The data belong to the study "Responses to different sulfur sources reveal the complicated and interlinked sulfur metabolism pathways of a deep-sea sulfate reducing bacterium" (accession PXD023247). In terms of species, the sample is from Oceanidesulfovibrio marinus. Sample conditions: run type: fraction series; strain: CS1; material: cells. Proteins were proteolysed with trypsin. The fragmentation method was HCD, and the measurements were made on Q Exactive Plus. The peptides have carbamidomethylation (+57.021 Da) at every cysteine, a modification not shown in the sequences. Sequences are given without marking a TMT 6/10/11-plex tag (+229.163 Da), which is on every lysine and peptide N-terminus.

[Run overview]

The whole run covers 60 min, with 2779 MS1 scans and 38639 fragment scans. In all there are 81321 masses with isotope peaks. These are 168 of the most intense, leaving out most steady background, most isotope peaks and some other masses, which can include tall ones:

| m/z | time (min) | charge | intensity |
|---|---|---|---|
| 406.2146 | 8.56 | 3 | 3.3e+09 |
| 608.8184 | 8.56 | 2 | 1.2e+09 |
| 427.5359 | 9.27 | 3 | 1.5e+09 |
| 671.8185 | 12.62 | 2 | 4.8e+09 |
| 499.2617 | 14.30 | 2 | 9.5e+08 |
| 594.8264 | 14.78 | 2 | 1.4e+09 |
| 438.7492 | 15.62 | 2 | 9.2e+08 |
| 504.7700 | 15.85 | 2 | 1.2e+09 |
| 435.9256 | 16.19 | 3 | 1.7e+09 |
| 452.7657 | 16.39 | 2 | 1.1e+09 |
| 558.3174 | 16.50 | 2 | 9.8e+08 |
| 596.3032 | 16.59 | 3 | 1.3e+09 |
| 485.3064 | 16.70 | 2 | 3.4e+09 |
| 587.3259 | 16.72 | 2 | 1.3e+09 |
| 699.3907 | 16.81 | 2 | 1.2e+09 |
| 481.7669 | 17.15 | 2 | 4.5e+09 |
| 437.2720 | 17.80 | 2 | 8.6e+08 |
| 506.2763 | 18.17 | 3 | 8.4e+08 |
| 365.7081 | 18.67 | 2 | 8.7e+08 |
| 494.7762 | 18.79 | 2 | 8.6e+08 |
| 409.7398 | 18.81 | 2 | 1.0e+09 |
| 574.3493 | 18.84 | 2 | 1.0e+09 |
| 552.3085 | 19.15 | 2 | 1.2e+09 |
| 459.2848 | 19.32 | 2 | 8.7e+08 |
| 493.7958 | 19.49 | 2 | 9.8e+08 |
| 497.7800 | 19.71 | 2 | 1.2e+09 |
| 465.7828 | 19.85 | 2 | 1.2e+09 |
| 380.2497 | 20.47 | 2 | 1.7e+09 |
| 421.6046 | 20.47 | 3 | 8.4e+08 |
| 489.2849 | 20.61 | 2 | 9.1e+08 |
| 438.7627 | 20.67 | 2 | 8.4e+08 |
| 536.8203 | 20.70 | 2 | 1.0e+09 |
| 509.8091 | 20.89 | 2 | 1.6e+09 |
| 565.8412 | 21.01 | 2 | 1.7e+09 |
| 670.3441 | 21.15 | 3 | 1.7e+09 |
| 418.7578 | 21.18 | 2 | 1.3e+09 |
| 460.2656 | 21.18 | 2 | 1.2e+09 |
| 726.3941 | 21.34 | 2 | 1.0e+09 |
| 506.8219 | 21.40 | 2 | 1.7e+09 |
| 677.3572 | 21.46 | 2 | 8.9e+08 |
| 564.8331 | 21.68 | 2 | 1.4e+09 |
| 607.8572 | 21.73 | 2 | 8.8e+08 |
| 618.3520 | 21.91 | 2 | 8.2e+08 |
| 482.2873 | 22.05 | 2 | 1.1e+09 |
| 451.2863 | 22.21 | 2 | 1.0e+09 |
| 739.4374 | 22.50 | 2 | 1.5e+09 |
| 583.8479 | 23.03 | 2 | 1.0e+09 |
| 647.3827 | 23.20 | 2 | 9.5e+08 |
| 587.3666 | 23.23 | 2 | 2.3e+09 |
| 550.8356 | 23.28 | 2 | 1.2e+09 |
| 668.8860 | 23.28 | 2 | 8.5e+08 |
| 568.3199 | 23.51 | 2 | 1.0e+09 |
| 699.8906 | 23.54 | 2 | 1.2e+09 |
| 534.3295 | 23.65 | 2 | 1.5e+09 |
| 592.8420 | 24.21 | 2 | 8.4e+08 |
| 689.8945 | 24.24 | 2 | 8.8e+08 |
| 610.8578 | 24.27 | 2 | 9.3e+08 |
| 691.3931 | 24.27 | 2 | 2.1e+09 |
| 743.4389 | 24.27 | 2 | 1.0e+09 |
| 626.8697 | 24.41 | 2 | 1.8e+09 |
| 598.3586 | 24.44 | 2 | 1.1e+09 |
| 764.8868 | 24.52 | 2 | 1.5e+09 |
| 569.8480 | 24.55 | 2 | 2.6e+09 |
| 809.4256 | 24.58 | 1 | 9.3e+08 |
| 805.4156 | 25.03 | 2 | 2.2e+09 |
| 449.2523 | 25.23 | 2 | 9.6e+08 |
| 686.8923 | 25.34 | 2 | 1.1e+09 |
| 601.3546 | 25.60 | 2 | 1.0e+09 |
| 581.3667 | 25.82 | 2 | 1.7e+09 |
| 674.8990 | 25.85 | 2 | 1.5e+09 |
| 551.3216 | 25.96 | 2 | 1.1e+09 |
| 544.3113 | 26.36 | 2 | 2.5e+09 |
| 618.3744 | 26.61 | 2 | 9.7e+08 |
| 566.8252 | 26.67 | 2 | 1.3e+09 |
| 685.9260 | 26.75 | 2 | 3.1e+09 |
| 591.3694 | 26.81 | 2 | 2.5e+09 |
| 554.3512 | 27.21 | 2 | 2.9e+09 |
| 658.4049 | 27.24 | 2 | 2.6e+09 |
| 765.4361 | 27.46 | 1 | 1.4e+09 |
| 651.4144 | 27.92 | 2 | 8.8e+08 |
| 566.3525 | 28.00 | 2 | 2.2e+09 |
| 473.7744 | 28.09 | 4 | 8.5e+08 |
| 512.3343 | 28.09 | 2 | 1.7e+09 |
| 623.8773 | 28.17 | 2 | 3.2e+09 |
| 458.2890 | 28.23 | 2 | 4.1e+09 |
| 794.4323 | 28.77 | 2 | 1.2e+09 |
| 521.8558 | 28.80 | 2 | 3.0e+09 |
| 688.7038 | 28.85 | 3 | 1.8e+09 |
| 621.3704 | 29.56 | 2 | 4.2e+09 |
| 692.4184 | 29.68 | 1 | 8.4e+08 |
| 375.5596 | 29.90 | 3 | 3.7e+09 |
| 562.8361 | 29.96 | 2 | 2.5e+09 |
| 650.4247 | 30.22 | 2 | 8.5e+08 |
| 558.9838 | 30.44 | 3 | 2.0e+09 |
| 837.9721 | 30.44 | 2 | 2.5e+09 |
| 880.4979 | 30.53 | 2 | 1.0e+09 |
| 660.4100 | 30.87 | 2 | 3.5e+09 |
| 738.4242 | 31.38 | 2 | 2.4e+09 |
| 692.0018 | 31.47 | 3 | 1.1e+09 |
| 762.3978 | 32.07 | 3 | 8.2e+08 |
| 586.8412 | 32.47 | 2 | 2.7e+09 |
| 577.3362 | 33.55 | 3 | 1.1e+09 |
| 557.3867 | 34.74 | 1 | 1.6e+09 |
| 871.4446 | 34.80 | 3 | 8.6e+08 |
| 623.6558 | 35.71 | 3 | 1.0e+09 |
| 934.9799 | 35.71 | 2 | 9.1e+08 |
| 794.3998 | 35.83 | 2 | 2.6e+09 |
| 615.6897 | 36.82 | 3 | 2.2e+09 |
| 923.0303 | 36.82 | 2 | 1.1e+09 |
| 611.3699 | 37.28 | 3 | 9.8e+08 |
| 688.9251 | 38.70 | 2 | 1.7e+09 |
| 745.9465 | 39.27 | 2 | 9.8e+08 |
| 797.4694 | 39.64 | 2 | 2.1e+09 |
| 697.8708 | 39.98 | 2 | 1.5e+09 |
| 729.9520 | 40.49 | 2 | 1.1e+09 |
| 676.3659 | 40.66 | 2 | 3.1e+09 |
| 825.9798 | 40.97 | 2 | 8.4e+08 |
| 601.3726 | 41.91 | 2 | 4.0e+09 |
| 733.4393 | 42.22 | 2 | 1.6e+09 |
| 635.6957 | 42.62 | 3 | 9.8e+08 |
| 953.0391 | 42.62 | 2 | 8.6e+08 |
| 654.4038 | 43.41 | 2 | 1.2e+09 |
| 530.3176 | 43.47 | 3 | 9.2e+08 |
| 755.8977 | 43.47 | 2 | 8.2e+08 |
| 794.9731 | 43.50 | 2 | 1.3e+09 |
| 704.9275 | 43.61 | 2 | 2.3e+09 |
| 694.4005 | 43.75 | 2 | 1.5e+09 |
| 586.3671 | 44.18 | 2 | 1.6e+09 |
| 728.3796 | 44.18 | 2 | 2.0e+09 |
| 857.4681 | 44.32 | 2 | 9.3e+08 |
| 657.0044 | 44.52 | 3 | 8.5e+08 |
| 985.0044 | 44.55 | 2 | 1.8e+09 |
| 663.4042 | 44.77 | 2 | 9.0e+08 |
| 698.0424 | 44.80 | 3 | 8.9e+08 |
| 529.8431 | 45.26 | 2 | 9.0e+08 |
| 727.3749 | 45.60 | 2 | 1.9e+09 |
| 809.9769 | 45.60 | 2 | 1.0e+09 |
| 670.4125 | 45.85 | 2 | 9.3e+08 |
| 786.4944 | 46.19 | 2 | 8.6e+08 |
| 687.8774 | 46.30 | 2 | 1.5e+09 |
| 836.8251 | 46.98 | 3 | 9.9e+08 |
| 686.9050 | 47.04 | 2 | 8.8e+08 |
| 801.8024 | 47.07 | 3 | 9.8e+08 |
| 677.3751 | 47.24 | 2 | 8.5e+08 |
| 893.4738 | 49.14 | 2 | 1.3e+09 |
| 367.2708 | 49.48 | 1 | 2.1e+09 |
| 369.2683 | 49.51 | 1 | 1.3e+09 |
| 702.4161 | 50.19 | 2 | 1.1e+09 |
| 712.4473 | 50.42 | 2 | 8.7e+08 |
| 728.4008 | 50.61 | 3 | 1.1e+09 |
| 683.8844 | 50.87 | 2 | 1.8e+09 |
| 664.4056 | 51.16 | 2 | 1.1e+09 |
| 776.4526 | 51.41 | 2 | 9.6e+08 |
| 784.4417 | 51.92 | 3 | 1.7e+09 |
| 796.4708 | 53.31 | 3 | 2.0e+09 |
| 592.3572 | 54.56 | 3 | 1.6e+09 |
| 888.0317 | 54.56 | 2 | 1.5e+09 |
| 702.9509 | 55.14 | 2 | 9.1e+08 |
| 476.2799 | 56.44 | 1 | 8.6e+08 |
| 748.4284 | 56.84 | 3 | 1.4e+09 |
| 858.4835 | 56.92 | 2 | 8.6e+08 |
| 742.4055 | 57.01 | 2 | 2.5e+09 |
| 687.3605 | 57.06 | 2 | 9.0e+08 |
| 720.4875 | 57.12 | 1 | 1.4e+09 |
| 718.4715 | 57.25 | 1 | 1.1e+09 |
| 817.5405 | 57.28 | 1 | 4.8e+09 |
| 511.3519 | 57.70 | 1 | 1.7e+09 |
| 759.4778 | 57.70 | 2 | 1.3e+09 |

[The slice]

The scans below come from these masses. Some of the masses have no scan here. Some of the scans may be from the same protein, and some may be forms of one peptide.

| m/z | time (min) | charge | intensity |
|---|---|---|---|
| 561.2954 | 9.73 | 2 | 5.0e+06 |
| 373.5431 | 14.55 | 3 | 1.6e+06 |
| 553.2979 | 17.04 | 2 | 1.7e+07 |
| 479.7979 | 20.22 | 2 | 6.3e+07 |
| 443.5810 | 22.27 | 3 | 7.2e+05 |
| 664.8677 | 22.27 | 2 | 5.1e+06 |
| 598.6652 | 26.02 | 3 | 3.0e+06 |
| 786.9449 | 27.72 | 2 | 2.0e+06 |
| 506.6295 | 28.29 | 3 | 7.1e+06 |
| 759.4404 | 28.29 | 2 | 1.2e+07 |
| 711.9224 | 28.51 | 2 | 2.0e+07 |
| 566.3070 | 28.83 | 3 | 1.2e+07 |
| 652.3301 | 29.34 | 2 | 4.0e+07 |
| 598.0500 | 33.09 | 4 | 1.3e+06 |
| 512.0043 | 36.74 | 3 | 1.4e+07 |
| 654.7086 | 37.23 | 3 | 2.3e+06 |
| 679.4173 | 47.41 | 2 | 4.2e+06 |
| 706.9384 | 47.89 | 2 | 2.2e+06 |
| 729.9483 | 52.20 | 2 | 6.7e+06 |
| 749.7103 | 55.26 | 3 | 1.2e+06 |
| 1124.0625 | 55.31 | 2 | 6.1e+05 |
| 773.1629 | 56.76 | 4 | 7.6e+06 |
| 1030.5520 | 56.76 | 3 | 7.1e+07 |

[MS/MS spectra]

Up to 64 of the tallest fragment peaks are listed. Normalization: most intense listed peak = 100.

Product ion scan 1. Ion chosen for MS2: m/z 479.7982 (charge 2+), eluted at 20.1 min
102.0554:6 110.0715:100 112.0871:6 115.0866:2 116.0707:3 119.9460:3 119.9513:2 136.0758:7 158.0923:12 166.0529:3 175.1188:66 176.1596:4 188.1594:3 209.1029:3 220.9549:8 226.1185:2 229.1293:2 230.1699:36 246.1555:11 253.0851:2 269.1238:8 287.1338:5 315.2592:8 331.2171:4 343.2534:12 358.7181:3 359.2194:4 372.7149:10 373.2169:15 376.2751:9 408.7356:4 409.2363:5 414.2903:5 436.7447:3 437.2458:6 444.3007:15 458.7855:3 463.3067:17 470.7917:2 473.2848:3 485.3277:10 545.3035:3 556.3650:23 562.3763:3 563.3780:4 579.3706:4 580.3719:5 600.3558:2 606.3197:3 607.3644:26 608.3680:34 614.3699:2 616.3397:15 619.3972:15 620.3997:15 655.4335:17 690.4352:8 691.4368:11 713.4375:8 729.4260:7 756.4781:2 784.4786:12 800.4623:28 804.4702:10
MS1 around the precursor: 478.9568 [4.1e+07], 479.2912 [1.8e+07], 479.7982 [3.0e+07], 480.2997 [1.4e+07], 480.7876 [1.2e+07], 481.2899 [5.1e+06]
Peaks accounted for:
175.1188,y1+
545.3035,y5+
616.3397,y6+
343.2534,b1+
414.2903,b2+
485.3277,b3+
556.3650,b4+
655.4335,b5+
784.4786,b6+
158.0923,y1-NH3+
287.1338,y2-NH3+
315.2592,a1+
756.4781,a6+
470.7917,precursor-H2O++
102.0554,immonium E
112.0871,immonium R-NH3
230.1699,whole tag
Candidate peptides:
- IAAAVER | 50%
- LAAAVER | 50%
I/L variants: identical fragment masses.
Probable second peptide in the scan: TLYHAGVSK [z=3] - y1+ 376.2751, b2+ 444.3007, y2+ 463.3067, y3+ 562.3763, b3+ 607.3644, y4+ 619.3972, y5+ 690.4352

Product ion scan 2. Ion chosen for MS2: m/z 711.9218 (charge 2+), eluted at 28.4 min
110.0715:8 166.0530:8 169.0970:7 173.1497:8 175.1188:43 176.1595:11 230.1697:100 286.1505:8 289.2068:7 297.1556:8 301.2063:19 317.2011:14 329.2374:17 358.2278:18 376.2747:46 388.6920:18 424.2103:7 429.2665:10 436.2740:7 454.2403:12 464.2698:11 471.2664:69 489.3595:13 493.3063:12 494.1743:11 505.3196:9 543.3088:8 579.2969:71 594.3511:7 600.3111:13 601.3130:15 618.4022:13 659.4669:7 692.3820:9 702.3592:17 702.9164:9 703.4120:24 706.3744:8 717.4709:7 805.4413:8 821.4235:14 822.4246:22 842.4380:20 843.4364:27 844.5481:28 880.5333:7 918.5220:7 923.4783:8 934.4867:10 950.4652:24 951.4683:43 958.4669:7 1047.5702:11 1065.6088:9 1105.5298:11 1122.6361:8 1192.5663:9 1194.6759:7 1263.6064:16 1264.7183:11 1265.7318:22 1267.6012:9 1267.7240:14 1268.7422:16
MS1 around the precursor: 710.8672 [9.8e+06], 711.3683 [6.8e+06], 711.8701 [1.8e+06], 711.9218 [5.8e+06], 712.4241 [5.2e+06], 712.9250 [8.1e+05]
Peaks accounted for:
376.2747,y1+
505.3196,y2+
618.4022,y3+
717.4709,y4+
880.5333,y5+
1065.6088,y7+
358.2278,b1+
429.2665,b2+
543.3088,b3+
706.3744,b4+
805.4413,b5+
918.5220,b6+
1047.5702,b7+
702.9164,precursor-H2O++
703.4120,precursor-NH3++
230.1697,whole tag
Candidate peptides:
- QANYVLEK | 90%
Probable second peptide in the scan: SFDLEEPAQR [z=2] - y1+ 175.1188, b2+ 464.2698, y4+ 471.2664, b3+ 579.2969, y5+ 600.3111, b4+ 692.3820, b5+ 821.4235, y7+ 842.4380, b6+ 950.4652

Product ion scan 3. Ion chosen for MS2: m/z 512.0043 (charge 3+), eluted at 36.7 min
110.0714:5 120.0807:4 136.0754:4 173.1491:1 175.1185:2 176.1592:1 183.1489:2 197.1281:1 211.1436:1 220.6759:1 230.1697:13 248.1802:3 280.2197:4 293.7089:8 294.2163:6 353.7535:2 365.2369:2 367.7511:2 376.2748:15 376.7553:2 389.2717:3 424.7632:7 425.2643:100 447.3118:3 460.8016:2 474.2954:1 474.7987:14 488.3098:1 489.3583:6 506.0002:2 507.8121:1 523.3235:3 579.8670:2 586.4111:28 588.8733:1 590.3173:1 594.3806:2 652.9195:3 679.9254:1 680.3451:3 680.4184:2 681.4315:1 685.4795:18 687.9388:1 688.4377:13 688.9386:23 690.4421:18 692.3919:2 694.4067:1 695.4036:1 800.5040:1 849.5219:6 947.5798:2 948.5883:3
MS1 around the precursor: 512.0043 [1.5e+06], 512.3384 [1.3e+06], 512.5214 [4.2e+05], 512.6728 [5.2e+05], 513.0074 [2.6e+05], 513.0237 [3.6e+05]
Peaks accounted for:
376.2748,y1+
489.3583,y2+
586.4111,y3+
293.7089,y3++
685.4795,y4+
800.5040,y5+
947.5798,y6+
474.2954,y6++
294.2163,b1++
367.7511,b2++
849.5219,b3+
425.2643,b3++
948.5883,b4+
474.7987,b4++
523.3235,b5++
579.8670,b6++
506.0002,precursor-H2O+++
183.1489,internal-PL-CO
197.1281,internal-VP
211.1436,internal-PL
120.0807,immonium F
230.1697,whole tag
Candidate peptides:
- KFDVPLK | 99%

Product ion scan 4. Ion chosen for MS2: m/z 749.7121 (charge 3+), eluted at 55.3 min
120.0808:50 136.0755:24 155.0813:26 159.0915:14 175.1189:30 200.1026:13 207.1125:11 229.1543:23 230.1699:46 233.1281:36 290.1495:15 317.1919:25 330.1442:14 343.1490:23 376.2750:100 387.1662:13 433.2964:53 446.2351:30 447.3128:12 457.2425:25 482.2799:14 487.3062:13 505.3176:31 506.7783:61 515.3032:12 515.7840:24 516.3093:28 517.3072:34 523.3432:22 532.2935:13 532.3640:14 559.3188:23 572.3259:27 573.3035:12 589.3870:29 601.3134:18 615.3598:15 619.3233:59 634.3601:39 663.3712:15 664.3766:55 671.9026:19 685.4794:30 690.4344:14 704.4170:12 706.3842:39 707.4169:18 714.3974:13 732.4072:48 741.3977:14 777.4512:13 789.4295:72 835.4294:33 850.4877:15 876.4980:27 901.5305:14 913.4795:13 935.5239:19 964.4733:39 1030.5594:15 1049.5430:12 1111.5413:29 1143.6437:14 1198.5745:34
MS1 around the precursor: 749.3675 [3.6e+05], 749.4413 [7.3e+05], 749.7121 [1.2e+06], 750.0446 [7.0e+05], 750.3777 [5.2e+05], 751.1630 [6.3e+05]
Peaks accounted for:
175.1189,y1+
317.1919,y3+
446.2351,y4+
559.3188,y5+
706.3842,y6+
835.4294,y7+
964.4733,y8+
1111.5413,y9+
1198.5745,y10+
532.2935,b4+
619.3233,b5+
732.4072,b6+
789.4295,b7+
1049.5430,b9+
601.3134,b5-H2O+
714.3974,b6-H2O+
704.4170,a6+
120.0808,immonium F
136.0755,immonium Y
230.1699,whole tag
Candidate peptides:
- SAGSSIGPYSFEEFIEAAR | 99%

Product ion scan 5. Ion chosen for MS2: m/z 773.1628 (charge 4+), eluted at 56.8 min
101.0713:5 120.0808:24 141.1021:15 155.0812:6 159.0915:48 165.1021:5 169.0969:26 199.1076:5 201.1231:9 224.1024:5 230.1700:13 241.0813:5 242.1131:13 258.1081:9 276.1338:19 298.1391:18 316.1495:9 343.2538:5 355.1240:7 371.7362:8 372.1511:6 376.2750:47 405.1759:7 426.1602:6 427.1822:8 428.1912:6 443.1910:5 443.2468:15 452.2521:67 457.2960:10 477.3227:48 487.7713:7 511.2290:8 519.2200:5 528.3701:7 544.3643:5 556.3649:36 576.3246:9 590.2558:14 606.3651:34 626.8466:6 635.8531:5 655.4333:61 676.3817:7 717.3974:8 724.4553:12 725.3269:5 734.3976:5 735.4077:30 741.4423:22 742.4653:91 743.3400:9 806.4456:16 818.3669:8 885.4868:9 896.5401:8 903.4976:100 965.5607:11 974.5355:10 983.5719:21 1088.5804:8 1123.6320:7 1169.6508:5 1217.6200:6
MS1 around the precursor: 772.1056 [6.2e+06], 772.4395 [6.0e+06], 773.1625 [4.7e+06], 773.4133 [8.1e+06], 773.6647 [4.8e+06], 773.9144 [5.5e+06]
Peaks accounted for:
376.2750,y1+
477.3227,y2+
606.3651,y3+
735.4077,y4+
806.4456,y5+
903.4976,y6+
452.2521,y6++
974.5355,y7+
487.7713,y7++
1088.5804,y8+
1217.6200,y9+
343.2538,b1+
457.2960,b2+
556.3649,b3+
655.4333,b4+
742.4653,b5+
896.5401,b7+
983.5719,b8+
1169.6508,b9+
717.3974,y4-H2O+
885.4868,y6-H2O+
443.2468,y6-H2O++
724.4553,b5-H2O+
965.5607,b8-H2O+
528.3701,a3+
141.1021,internal-AP-CO
155.0812,internal-PG
169.0969,internal-AP
201.1231,internal-TV
224.1024,internal-SPG-H2O
242.1131,internal-SPG
258.1081,internal-QE
276.1338,internal-FQ
298.1391,internal-PAE
316.1495,internal-TVD
372.1511,internal-QEN
405.1759,internal-FQE
427.1822,internal-PAEE
428.1912,internal-PGSW
443.1910,internal-QENA
519.2200,internal-FQEN
101.0713,immonium Q
120.0808,immonium F
159.0915,immonium W
230.1700,whole tag
Candidate peptides:
- LNVVSPGSWTVDIFQENAPAEETK | 99%

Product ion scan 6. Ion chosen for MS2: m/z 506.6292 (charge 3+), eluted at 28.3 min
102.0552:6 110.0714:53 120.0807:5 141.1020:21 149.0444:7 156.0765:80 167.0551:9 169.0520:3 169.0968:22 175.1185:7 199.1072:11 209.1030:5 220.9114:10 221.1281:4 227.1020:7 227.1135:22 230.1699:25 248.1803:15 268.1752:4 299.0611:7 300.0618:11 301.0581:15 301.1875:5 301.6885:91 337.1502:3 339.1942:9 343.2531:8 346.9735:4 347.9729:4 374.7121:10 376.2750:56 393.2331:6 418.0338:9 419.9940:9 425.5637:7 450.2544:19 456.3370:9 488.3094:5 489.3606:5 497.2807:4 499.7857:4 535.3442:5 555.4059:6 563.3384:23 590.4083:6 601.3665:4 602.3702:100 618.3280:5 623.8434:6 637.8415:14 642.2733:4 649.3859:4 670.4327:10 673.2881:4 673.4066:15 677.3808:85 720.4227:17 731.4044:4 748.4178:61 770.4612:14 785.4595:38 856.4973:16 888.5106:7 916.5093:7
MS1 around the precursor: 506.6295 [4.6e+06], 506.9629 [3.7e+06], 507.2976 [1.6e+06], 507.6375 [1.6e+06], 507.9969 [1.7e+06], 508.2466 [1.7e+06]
Peaks accounted for:
376.2750,y1+
602.3702,y3+
301.6885,y3++
673.4066,y4+
770.4612,y5+
393.2331,b1+
450.2544,b2+
563.3384,b3+
677.3808,b4+
748.4178,b5+
916.5093,b7+
535.3442,a3+
649.3859,a4+
720.4227,a5+
888.5106,a7+
141.1020,internal-AP-CO
169.0968,internal-AP
199.1072,internal-PE-CO
227.1020,internal-PE
102.0552,immonium E
230.1699,whole tag
Candidate peptides:
- YGINAPAPEK | 99%

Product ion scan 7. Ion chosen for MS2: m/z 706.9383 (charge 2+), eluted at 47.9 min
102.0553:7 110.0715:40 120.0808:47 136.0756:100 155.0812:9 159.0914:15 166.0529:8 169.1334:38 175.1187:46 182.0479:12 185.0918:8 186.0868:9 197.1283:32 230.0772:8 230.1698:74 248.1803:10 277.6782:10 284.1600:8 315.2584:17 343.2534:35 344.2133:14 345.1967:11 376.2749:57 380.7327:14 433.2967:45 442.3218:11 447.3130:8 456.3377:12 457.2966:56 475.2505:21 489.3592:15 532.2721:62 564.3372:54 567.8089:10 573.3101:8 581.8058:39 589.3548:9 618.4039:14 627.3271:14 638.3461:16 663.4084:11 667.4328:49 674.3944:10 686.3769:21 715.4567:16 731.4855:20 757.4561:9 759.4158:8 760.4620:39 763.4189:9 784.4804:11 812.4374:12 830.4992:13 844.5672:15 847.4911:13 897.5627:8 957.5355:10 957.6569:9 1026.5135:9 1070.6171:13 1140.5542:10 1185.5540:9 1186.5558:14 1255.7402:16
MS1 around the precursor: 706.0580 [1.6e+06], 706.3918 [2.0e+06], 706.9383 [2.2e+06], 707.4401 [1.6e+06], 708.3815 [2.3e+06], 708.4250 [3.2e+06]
Peaks accounted for:
175.1187,y1+
757.4561,y7+
957.5355,y9+
1070.6171,y10+
343.2534,b1+
456.3377,b2+
784.4804,b6+
897.5627,b7+
315.2584,a1+
102.0553,immonium E
230.1698,whole tag
Candidate peptides:
- LIAEAGIVLER | 90%

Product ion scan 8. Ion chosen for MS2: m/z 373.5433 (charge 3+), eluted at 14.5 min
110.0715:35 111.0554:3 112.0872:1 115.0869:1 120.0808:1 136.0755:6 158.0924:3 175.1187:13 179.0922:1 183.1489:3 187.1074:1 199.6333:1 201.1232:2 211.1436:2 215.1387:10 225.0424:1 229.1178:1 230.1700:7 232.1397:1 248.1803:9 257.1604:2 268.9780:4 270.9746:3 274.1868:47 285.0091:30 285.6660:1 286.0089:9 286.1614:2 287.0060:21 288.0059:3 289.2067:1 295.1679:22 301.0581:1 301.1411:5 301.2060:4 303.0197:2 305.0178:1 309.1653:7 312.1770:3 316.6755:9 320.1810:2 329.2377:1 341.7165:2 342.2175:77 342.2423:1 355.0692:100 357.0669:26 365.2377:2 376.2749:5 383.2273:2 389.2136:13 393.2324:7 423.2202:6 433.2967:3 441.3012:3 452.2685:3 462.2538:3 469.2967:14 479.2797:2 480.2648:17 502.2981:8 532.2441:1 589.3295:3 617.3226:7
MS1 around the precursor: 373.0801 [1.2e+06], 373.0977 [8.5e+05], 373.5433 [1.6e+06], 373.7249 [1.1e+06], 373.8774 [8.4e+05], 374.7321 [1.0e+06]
Peaks accounted for:
175.1187,y1+
274.1868,y2+
389.2136,y3+
502.2981,y4+
320.1810,y5++
393.2324,b1+
480.2648,b2+
617.3226,b3+
309.1653,b3++
423.2202,b5++
158.0924,y1-NH3+
257.1604,y2-NH3+
462.2538,b2-H2O+
365.2377,a1+
452.2685,a2+
589.3295,a3+
110.0715,immonium H
112.0872,immonium R-NH3
136.0755,immonium Y
230.1700,whole tag
Candidate peptides:
- YSHIDVR | 99%

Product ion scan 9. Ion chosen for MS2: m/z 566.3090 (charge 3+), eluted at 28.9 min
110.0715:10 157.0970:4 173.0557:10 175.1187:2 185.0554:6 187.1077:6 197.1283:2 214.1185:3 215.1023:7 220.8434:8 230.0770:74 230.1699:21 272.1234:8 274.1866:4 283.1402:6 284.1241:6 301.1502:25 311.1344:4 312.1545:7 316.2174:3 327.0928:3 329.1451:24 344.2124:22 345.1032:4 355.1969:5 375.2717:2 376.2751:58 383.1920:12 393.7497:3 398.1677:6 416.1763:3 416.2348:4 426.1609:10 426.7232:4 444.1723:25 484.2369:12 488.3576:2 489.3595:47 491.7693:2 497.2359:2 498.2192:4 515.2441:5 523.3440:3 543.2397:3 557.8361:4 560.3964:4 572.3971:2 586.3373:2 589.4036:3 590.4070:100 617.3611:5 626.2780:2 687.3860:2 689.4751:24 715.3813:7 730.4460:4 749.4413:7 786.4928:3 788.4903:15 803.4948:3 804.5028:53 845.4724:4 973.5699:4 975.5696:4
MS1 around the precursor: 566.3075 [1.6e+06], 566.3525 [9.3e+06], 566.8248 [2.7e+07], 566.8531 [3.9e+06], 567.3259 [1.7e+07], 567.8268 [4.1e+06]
Peaks accounted for:
175.1187,y1+
274.1866,y2+
617.3611,y5+
730.4460,y6+
845.4724,y7+
491.7693,y8++
416.2348,b2+
586.3373,b4+
715.3813,b5+
426.7232,b6++
484.2369,b7++
687.3860,a5+
110.0715,immonium H
230.1699,whole tag
Candidate peptides:
- GEIGEHDITIEVR | 90%

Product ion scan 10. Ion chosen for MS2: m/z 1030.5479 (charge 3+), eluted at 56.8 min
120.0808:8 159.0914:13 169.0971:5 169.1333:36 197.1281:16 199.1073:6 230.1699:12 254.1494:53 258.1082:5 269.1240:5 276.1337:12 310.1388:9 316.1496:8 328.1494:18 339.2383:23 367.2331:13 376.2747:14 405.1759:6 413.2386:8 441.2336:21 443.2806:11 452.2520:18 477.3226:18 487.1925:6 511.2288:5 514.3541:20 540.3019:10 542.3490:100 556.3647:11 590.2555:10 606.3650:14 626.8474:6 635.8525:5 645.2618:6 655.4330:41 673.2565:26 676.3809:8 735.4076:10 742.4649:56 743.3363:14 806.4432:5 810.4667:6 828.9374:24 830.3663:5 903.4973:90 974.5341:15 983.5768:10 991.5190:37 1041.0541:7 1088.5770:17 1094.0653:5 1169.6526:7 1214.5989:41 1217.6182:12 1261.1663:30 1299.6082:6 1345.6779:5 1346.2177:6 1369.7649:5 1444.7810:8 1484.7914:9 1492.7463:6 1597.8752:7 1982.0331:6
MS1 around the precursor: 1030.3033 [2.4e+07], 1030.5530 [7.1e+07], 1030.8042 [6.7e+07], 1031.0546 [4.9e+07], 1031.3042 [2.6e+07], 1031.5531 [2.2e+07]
The same neutral mass as scan 5, in a different charge state and at about the same time. Shared peaks include that scan's y3+, y4+, y5+, y6+, y6++, y7+, y8+ and y9+.
Peaks accounted for:
376.2747,y1+
477.3226,y2+
606.3650,y3+
735.4076,y4+
806.4432,y5+
903.4973,y6+
452.2520,y6++
974.5341,y7+
1088.5770,y8+
1217.6182,y9+
1345.6779,y10+
1492.7463,y11+
556.3647,b3+
655.4330,b4+
742.4649,b5+
983.5768,b8+
1169.6526,b9+
1369.7649,b11+
1484.7914,b12+
1597.8752,b13+
316.1496,internal-TVD
405.1759,internal-FQE
120.0808,immonium F
159.0914,immonium W
230.1699,whole tag
Candidate peptides:
- LNVVSPGSWTVDIFQENAPAEETK | 99%

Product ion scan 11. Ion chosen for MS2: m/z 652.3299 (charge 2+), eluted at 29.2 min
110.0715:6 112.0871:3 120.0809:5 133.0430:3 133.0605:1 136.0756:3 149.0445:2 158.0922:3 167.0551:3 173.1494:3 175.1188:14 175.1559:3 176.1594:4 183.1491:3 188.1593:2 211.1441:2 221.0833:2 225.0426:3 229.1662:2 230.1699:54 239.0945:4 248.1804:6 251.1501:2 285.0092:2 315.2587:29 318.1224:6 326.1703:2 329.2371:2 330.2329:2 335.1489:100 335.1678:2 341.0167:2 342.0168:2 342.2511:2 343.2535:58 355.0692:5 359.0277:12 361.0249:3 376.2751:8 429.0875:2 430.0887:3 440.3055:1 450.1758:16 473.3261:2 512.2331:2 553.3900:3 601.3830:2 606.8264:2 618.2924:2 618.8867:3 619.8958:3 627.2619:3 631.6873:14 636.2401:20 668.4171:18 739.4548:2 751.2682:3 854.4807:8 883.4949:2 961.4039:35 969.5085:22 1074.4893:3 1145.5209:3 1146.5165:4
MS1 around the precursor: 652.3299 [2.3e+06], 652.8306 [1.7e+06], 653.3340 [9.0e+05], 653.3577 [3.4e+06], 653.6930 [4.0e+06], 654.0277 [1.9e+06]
Peaks accounted for:
175.1188,y1+
335.1489,y2+
450.1758,y3+
636.2401,y5+
751.2682,y6+
961.4039,y8+
343.2535,b1+
440.3055,b2+
553.3900,b3+
668.4171,b4+
739.4548,b5+
854.4807,b6+
969.5085,b7+
158.0922,y1-NH3+
318.1224,y2-NH3+
315.2587,a1+
183.1491,internal-PL-CO
211.1441,internal-PL
326.1703,internal-PLD
512.2331,internal-PLDAD
627.2619,internal-PLDADD
112.0871,immonium R-NH3
133.0430,immonium C(cam)
230.1699,whole tag
Candidate peptides:
- LPLDADDCR | 99%

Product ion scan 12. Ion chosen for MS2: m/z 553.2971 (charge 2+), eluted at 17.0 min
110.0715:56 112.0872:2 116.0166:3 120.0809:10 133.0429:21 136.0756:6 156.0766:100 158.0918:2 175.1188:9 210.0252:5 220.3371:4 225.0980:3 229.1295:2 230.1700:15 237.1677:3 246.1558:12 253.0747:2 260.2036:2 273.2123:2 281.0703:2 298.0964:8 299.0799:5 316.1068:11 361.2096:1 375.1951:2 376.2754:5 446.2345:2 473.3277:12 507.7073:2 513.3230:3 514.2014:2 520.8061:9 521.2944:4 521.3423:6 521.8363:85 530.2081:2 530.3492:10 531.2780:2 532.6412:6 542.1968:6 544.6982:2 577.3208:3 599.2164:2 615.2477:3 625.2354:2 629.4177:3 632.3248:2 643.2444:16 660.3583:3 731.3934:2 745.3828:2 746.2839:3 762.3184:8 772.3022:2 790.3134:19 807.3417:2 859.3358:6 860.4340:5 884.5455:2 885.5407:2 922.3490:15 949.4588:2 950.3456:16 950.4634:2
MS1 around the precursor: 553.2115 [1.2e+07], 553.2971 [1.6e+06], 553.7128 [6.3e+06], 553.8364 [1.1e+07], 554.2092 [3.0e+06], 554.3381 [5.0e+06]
Peaks accounted for:
175.1188,y1+
246.1558,y2+
375.1951,y3+
446.2345,y4+
745.3828,y7+
361.2096,b1+
660.3583,b4+
731.3934,b5+
860.4340,b6+
158.0918,y1-NH3+
229.1295,y2-NH3+
112.0872,immonium R-NH3
230.1700,whole tag
Candidate peptides:
- MAVEAEAR | 90%

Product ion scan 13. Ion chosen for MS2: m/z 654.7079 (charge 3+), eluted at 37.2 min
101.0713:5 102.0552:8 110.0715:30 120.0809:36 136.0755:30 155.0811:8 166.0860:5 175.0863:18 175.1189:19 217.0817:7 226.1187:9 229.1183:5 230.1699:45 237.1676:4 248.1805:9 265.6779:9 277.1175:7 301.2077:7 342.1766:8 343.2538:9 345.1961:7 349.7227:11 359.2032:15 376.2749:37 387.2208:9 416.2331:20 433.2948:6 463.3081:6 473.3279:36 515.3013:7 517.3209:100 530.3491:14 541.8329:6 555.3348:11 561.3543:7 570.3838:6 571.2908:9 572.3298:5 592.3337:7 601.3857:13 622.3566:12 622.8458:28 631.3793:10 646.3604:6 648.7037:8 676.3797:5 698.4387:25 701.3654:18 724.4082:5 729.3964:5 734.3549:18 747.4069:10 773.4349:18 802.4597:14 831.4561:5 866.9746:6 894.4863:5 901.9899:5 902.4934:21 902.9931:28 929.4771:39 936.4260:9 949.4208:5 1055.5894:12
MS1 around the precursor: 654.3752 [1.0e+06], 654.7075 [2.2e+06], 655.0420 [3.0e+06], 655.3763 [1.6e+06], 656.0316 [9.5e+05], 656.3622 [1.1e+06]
Peaks accounted for:
175.1189,y1+
359.2032,y3+
517.3209,y7++
631.3793,y9++
724.4082,y11++
831.4561,y13++
301.2077,b1+
416.2331,b2+
515.3013,b3+
572.3298,b4+
701.3654,b5+
929.4771,b7+
802.4597,b11++
342.1766,y3-NH3+
648.7037,precursor-H2O+++
102.0552,immonium E
120.0809,immonium F
230.1699,whole tag
Candidate peptides:
- ADVGEIDFAVKPSR | 99%

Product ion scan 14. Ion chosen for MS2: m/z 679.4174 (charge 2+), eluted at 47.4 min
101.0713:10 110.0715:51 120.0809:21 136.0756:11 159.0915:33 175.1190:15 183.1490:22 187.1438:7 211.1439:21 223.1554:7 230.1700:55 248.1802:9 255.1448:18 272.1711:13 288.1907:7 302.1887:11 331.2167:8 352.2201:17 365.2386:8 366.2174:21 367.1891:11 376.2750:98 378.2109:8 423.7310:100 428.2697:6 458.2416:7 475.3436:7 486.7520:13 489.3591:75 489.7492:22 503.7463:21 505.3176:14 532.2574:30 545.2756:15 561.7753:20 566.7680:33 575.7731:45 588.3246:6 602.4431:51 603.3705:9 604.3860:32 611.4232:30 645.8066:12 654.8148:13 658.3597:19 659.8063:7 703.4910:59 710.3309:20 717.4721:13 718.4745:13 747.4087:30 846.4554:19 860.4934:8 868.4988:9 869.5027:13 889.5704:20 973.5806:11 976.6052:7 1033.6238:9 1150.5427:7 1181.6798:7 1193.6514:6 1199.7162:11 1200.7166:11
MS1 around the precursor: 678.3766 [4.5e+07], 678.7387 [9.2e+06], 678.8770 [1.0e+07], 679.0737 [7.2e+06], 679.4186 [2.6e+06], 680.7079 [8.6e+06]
Peaks accounted for:
175.1190,y1+
272.1711,y2+
611.4232,y5+
331.2167,b1+
747.4087,b5+
860.4934,b6+
973.5806,b7+
255.1448,y2-NH3+
230.1700,whole tag
Candidate peptides:
- TTSLDILLPR | 90%
Probable second peptide in the scan: AEDIPLLAQHIVEK [z=3] - y1+ 376.2750, y2+ 505.3176, b3+ 545.2756, y3+ 604.3860, b4+ 658.3597, y4+ 717.4721, b6+ 868.4988

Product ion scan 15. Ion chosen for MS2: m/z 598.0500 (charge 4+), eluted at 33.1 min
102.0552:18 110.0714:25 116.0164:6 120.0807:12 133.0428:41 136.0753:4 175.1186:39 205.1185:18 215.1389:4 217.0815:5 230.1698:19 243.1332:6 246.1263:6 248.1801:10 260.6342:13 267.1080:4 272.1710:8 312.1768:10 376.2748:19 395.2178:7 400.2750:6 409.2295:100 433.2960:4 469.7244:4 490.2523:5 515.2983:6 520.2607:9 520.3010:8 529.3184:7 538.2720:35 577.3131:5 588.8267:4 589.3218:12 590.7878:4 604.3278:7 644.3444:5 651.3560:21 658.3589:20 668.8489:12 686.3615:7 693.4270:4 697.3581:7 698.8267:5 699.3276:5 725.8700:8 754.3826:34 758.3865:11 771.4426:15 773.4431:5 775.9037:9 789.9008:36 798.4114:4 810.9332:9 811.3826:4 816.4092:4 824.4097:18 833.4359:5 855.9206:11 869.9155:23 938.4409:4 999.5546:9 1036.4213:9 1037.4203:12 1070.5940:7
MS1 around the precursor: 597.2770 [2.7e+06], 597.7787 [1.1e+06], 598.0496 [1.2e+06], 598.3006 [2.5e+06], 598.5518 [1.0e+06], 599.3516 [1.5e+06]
Peaks accounted for:
175.1186,y1+
312.1768,y2+
409.2295,y3+
205.1185,y3++
538.2720,y4+
651.3560,y5+
811.3826,y6+
400.2750,b2+
529.3184,b3+
658.3589,b4+
771.4426,b5+
999.5546,b7+
1070.5940,b8+
604.3278,b9++
668.8489,b10++
697.3581,b11++
725.8700,b12++
754.3826,b13++
789.9008,b14++
869.9155,b15++
520.2607,y4-H2O+
260.6342,y4-H2O++
215.1389,internal-EL-CO
243.1332,internal-EL
267.1080,internal-HE
102.0552,immonium E
110.0714,immonium H
133.0428,immonium C(cam)
230.1698,whole tag
Candidate peptides:
- AVEELLDAHEGGGACIEPHR | 99%

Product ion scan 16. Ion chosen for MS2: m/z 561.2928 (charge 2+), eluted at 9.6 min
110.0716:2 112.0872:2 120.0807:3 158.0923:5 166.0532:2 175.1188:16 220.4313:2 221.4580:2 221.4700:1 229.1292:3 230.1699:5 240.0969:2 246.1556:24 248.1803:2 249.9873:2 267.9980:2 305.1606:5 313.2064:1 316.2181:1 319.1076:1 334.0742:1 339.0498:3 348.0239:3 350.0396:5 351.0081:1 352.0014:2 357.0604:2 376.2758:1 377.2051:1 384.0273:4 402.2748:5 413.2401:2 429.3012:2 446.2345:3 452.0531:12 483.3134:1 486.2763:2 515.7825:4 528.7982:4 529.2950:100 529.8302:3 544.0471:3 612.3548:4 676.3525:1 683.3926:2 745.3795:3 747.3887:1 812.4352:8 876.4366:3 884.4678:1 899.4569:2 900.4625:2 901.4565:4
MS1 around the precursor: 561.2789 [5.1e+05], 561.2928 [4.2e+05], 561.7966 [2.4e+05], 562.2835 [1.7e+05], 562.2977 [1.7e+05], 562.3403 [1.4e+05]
Relative to scan 12, this peptide measures about 15.99 Da heavier. The peaks in common include scan 12's y1+, y2+, y4+ and y7+. Shifted by that mass: that scan's b1+ to 377.2051, b4+ to 676.3525, b5+ to 747.3887, b6+ to 876.4366.
Peaks accounted for:
175.1188,y1+
246.1556,y2+
446.2345,y4+
745.3795,y7+
377.2051,b1+
676.3525,b4+
747.3887,b5+
876.4366,b6+
158.0923,y1-NH3+
229.1292,y2-NH3+
483.3134,b3-CH4SO+
529.2950,b3-H2O+
612.3548,b4-CH4SO+
683.3926,b5-CH4SO+
812.4352,b6-CH4SO+
112.0872,immonium R-NH3
230.1699,whole tag
Candidate peptides:
- M(+15.99)AVEAEAR | 90%

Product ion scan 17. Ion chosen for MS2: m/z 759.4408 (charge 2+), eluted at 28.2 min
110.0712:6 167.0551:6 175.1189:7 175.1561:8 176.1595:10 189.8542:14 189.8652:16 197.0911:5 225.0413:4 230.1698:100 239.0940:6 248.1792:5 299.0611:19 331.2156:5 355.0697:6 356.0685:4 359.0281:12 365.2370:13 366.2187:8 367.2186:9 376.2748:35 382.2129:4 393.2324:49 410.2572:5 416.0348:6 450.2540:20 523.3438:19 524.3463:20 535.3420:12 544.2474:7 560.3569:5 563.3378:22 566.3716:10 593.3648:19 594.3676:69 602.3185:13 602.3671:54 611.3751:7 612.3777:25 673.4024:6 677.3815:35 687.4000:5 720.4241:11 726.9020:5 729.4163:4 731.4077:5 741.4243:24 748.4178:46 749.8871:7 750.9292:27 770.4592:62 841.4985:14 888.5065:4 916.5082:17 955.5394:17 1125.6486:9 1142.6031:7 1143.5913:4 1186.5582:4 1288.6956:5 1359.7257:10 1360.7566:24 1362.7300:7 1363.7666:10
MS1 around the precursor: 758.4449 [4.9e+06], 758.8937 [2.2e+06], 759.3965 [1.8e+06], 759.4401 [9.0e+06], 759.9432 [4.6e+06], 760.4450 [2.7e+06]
Same neutral mass as scan 6, at another charge and at about the same time. Shared peaks include scan 6's b3+, b4+, b5+, b7+, y1+, y3+, y4+ and y5+.
Peaks accounted for:
376.2748,y1+
602.3671,y3+
673.4024,y4+
770.4592,y5+
841.4985,y6+
955.5394,y7+
1125.6486,y9+
393.2324,b1+
450.2540,b2+
563.3378,b3+
677.3815,b4+
748.4178,b5+
916.5082,b7+
1142.6031,b9+
365.2370,a1+
535.3420,a3+
720.4241,a5+
888.5065,a7+
750.9292,precursor-NH3++
230.1698,whole tag
Candidate peptides:
- YGINAPAPEK | 99%

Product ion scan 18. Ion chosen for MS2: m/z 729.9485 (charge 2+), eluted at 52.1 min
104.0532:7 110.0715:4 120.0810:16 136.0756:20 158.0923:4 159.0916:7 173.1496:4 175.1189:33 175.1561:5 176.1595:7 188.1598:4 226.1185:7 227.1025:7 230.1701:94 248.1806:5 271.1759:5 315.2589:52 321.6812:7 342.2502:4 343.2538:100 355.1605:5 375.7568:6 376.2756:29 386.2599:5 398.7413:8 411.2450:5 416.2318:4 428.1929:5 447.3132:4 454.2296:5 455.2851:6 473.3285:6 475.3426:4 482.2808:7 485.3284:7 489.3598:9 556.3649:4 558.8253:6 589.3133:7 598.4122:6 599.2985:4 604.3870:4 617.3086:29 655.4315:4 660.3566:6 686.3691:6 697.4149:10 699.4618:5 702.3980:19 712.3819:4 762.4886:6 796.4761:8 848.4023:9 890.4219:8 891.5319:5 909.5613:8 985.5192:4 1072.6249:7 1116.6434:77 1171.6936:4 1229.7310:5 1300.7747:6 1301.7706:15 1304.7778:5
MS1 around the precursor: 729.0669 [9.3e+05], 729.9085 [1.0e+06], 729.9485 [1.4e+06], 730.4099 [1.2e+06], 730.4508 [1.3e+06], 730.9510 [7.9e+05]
Peaks accounted for:
175.1189,y1+
762.4886,y6+
891.5319,y7+
1116.6434,y9+
558.8253,y9++
343.2538,b1+
697.4149,b4+
796.4761,b5+
909.5613,b6+
1072.6249,b7+
1171.6936,b8+
158.0923,y1-NH3+
271.1759,y2-NH3+
315.2589,a1+
226.1185,internal-PQ
355.1605,internal-PQE
454.2296,internal-PQEV
136.0756,immonium Y
230.1701,whole tag
Candidate peptides:
- LPQEVIYVLR | 99%

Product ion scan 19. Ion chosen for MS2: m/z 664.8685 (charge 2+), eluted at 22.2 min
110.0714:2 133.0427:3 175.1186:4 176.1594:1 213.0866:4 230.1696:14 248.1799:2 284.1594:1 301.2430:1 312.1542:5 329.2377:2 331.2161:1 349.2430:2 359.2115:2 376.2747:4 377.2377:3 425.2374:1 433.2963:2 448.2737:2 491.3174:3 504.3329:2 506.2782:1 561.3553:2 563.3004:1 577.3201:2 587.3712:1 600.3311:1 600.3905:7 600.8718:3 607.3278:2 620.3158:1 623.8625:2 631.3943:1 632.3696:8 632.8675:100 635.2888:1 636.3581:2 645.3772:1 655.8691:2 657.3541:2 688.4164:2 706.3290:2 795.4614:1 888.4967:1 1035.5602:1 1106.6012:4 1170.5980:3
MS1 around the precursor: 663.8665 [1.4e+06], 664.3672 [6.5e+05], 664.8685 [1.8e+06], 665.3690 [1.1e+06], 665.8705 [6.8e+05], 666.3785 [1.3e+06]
Peaks accounted for:
376.2747,y1+
433.2963,y2+
504.3329,y3+
377.2377,b1+
448.2737,b2+
577.3201,b3+
587.3712,y4-CH4SO+
688.4164,y5-CH4SO+
888.4967,y7-CH4SO+
349.2430,a1+
632.8675,precursor-CH4SO++
230.1696,whole tag
Candidate peptides:
- FAETM(+15.99)AGK | 90%

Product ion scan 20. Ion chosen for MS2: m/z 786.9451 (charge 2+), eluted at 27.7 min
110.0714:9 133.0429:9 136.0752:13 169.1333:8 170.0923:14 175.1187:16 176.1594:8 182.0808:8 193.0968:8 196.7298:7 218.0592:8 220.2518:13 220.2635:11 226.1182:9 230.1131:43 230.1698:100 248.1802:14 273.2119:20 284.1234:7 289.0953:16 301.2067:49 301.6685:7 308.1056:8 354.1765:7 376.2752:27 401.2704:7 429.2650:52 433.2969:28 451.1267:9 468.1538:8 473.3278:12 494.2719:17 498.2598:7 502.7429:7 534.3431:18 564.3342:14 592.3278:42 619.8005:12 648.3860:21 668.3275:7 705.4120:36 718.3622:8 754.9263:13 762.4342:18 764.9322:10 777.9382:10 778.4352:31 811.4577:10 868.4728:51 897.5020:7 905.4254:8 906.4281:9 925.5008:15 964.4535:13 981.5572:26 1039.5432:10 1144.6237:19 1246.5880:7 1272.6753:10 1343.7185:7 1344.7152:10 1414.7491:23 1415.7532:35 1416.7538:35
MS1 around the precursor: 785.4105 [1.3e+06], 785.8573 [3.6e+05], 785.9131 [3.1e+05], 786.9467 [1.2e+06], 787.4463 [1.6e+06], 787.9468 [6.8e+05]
Peaks accounted for:
376.2752,y1+
433.2969,y2+
534.3431,y3+
648.3860,y4+
811.4577,y5+
868.4728,y6+
981.5572,y7+
1144.6237,y8+
1272.6753,y9+
301.2067,b1+
429.2650,b2+
592.3278,b3+
705.4120,b4+
762.4342,b5+
925.5008,b6+
1039.5432,b7+
273.2119,a1+
401.2704,a2+
564.3342,a3+
897.5020,a6+
777.9382,precursor-H2O++
778.4352,precursor-NH3++
136.0752,immonium Y
230.1698,whole tag
Candidate peptides:
- AQYLGYNTGK | 99%

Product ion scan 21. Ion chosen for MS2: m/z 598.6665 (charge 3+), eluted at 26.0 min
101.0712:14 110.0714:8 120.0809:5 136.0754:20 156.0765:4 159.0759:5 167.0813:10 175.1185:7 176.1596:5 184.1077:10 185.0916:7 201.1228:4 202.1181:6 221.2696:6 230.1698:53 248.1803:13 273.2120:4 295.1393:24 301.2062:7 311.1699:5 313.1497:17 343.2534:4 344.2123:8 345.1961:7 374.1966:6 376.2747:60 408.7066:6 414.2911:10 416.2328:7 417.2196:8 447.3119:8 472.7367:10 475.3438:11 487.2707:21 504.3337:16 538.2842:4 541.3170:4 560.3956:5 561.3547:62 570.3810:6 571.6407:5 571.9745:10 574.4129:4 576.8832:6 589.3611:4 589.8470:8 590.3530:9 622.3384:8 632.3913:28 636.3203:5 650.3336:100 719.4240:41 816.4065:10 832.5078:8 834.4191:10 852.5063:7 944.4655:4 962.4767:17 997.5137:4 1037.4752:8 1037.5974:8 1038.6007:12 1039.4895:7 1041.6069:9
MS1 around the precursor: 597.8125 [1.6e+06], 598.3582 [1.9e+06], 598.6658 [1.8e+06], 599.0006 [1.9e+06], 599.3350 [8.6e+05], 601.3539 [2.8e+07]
Peaks accounted for:
376.2747,y1+
504.3337,y2+
561.3547,y3+
632.3913,y4+
719.4240,y5+
832.5078,y6+
301.2062,b1+
416.2328,b2+
487.2707,b3+
650.3336,b4+
834.4191,b6+
962.4767,b7+
816.4065,b6-H2O+
944.4655,b7-H2O+
273.2120,a1+
622.3384,a4+
159.0759,internal-SA
167.0813,internal-PS-H2O
185.0916,internal-PS
201.1228,internal-LS
295.1393,internal-PSQ-H2O
313.1497,internal-PSQ
101.0712,immonium Q
136.0754,immonium Y
230.1698,whole tag
Candidate peptides:
- ADAYPSQLSAGQK | 99%

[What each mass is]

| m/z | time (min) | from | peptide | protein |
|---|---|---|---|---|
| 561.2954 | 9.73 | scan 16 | M(+15.99)AVEAEAR | DUF2336 domain-containing protein (A0ABX6NDM9) |
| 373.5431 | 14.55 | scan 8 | YSHIDVR | AarF/ABC1/UbiB kinase family protein (A0A6P1ZCA6) |
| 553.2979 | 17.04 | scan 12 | MAVEAEAR | DUF2336 domain-containing protein (A0ABX6NDM9) |
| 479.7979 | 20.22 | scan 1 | IAAAVER (I or L uncertain) | Trehalose-binding protein (A0A6P1ZDQ5) |
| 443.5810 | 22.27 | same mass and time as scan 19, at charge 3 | FAETM(+15.99)AGK | Trehalose-binding protein (A0A6P1ZDQ5) |
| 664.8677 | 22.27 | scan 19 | FAETM(+15.99)AGK | Trehalose-binding protein (A0A6P1ZDQ5) |
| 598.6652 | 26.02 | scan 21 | ADAYPSQLSAGQK | ABC transporter ATP-binding protein (A0ABX6NB35) |
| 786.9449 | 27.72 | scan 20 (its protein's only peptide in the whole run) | AQYLGYNTGK | Branched-chain amino acid ABC transporter permease (A0A6P1ZNW9) (rests on one peptide) |
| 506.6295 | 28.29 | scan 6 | YGINAPAPEK | Uncharacterized protein (A0ABX6NHK8) |
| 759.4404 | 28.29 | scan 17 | YGINAPAPEK | Uncharacterized protein (A0ABX6NHK8) |
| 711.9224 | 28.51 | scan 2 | QANYVLEK | Hydrogenase iron-sulfur subunit (A0ABX6NEY9) |
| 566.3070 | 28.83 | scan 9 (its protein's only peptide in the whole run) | GEIGEHDITIEVR | histidine kinase (A0ABX6NH16) (rests on one peptide) |
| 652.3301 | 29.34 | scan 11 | LPLDADDCR | DUF2336 domain-containing protein (A0ABX6NDM9) |
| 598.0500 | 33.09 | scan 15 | AVEELLDAHEGGGACIEPHR | PEP-utilising enzyme mobile domain-containing protein (A0A6P1ZCW1) |
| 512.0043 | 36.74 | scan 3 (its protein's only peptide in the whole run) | KFDVPLK | 4-hydroxythreonine-4-phosphate dehydrogenase (A0ABX6NBN6) (rests on one peptide) |
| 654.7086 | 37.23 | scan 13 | ADVGEIDFAVKPSR | ABC transporter ATP-binding protein (A0ABX6NB35) |
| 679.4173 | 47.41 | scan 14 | TTSLDILLPR | Trehalose-binding protein (A0A6P1ZDQ5) |
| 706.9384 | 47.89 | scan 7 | LIAEAGIVLER | PEP-utilising enzyme mobile domain-containing protein (A0A6P1ZCW1) |
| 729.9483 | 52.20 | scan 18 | LPQEVIYVLR | AarF/ABC1/UbiB kinase family protein (A0A6P1ZCA6) |
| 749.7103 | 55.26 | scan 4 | SAGSSIGPYSFEEFIEAAR | Trehalose-binding protein (A0A6P1ZDQ5) |
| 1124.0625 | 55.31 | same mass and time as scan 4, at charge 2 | SAGSSIGPYSFEEFIEAAR | Trehalose-binding protein (A0A6P1ZDQ5) |
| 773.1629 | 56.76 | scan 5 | LNVVSPGSWTVDIFQENAPAEETK | Uncharacterized protein (A0ABX6NHK8) |
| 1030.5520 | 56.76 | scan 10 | LNVVSPGSWTVDIFQENAPAEETK | Uncharacterized protein (A0ABX6NHK8) |

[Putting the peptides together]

- Scans 1, 4, 14 and 19: 4 peptides of Trehalose-binding protein (DQK91_15315, A0A6P1ZDQ5). These scans cover residues 13-31, 405-412, 433-439 and 508-517 of its 553 residues.
- Scans 5, 6, 10 and 17: 2 peptides of Uncharacterized protein (E8L03_09210, A0ABX6NHK8). These scans cover residues 97-106 and 202-225 of its 255 residues.
- Scans 7 and 15: 2 peptides of PEP-utilising enzyme mobile domain-containing protein (DQK91_17810, A0A6P1ZCW1). These scans cover residues 335-345 and 561-580 of its 794 residues.
- Scans 8 and 18: 2 peptides of AarF/ABC1/UbiB kinase family protein (DQK91_20570, A0A6P1ZCA6). These scans cover residues 221-227 and 394-403 of its 537 residues.
- Scans 11, 12 and 16: 2 peptides of DUF2336 domain-containing protein (E8L03_01560, A0ABX6NDM9). These scans cover residues 68-75 and 106-114 of its 297 residues.
- Scans 13 and 21: 2 peptides of ABC transporter ATP-binding protein (E8L03_02160, A0ABX6NB35). These scans cover residues 54-67 and 121-133 of its 323 residues.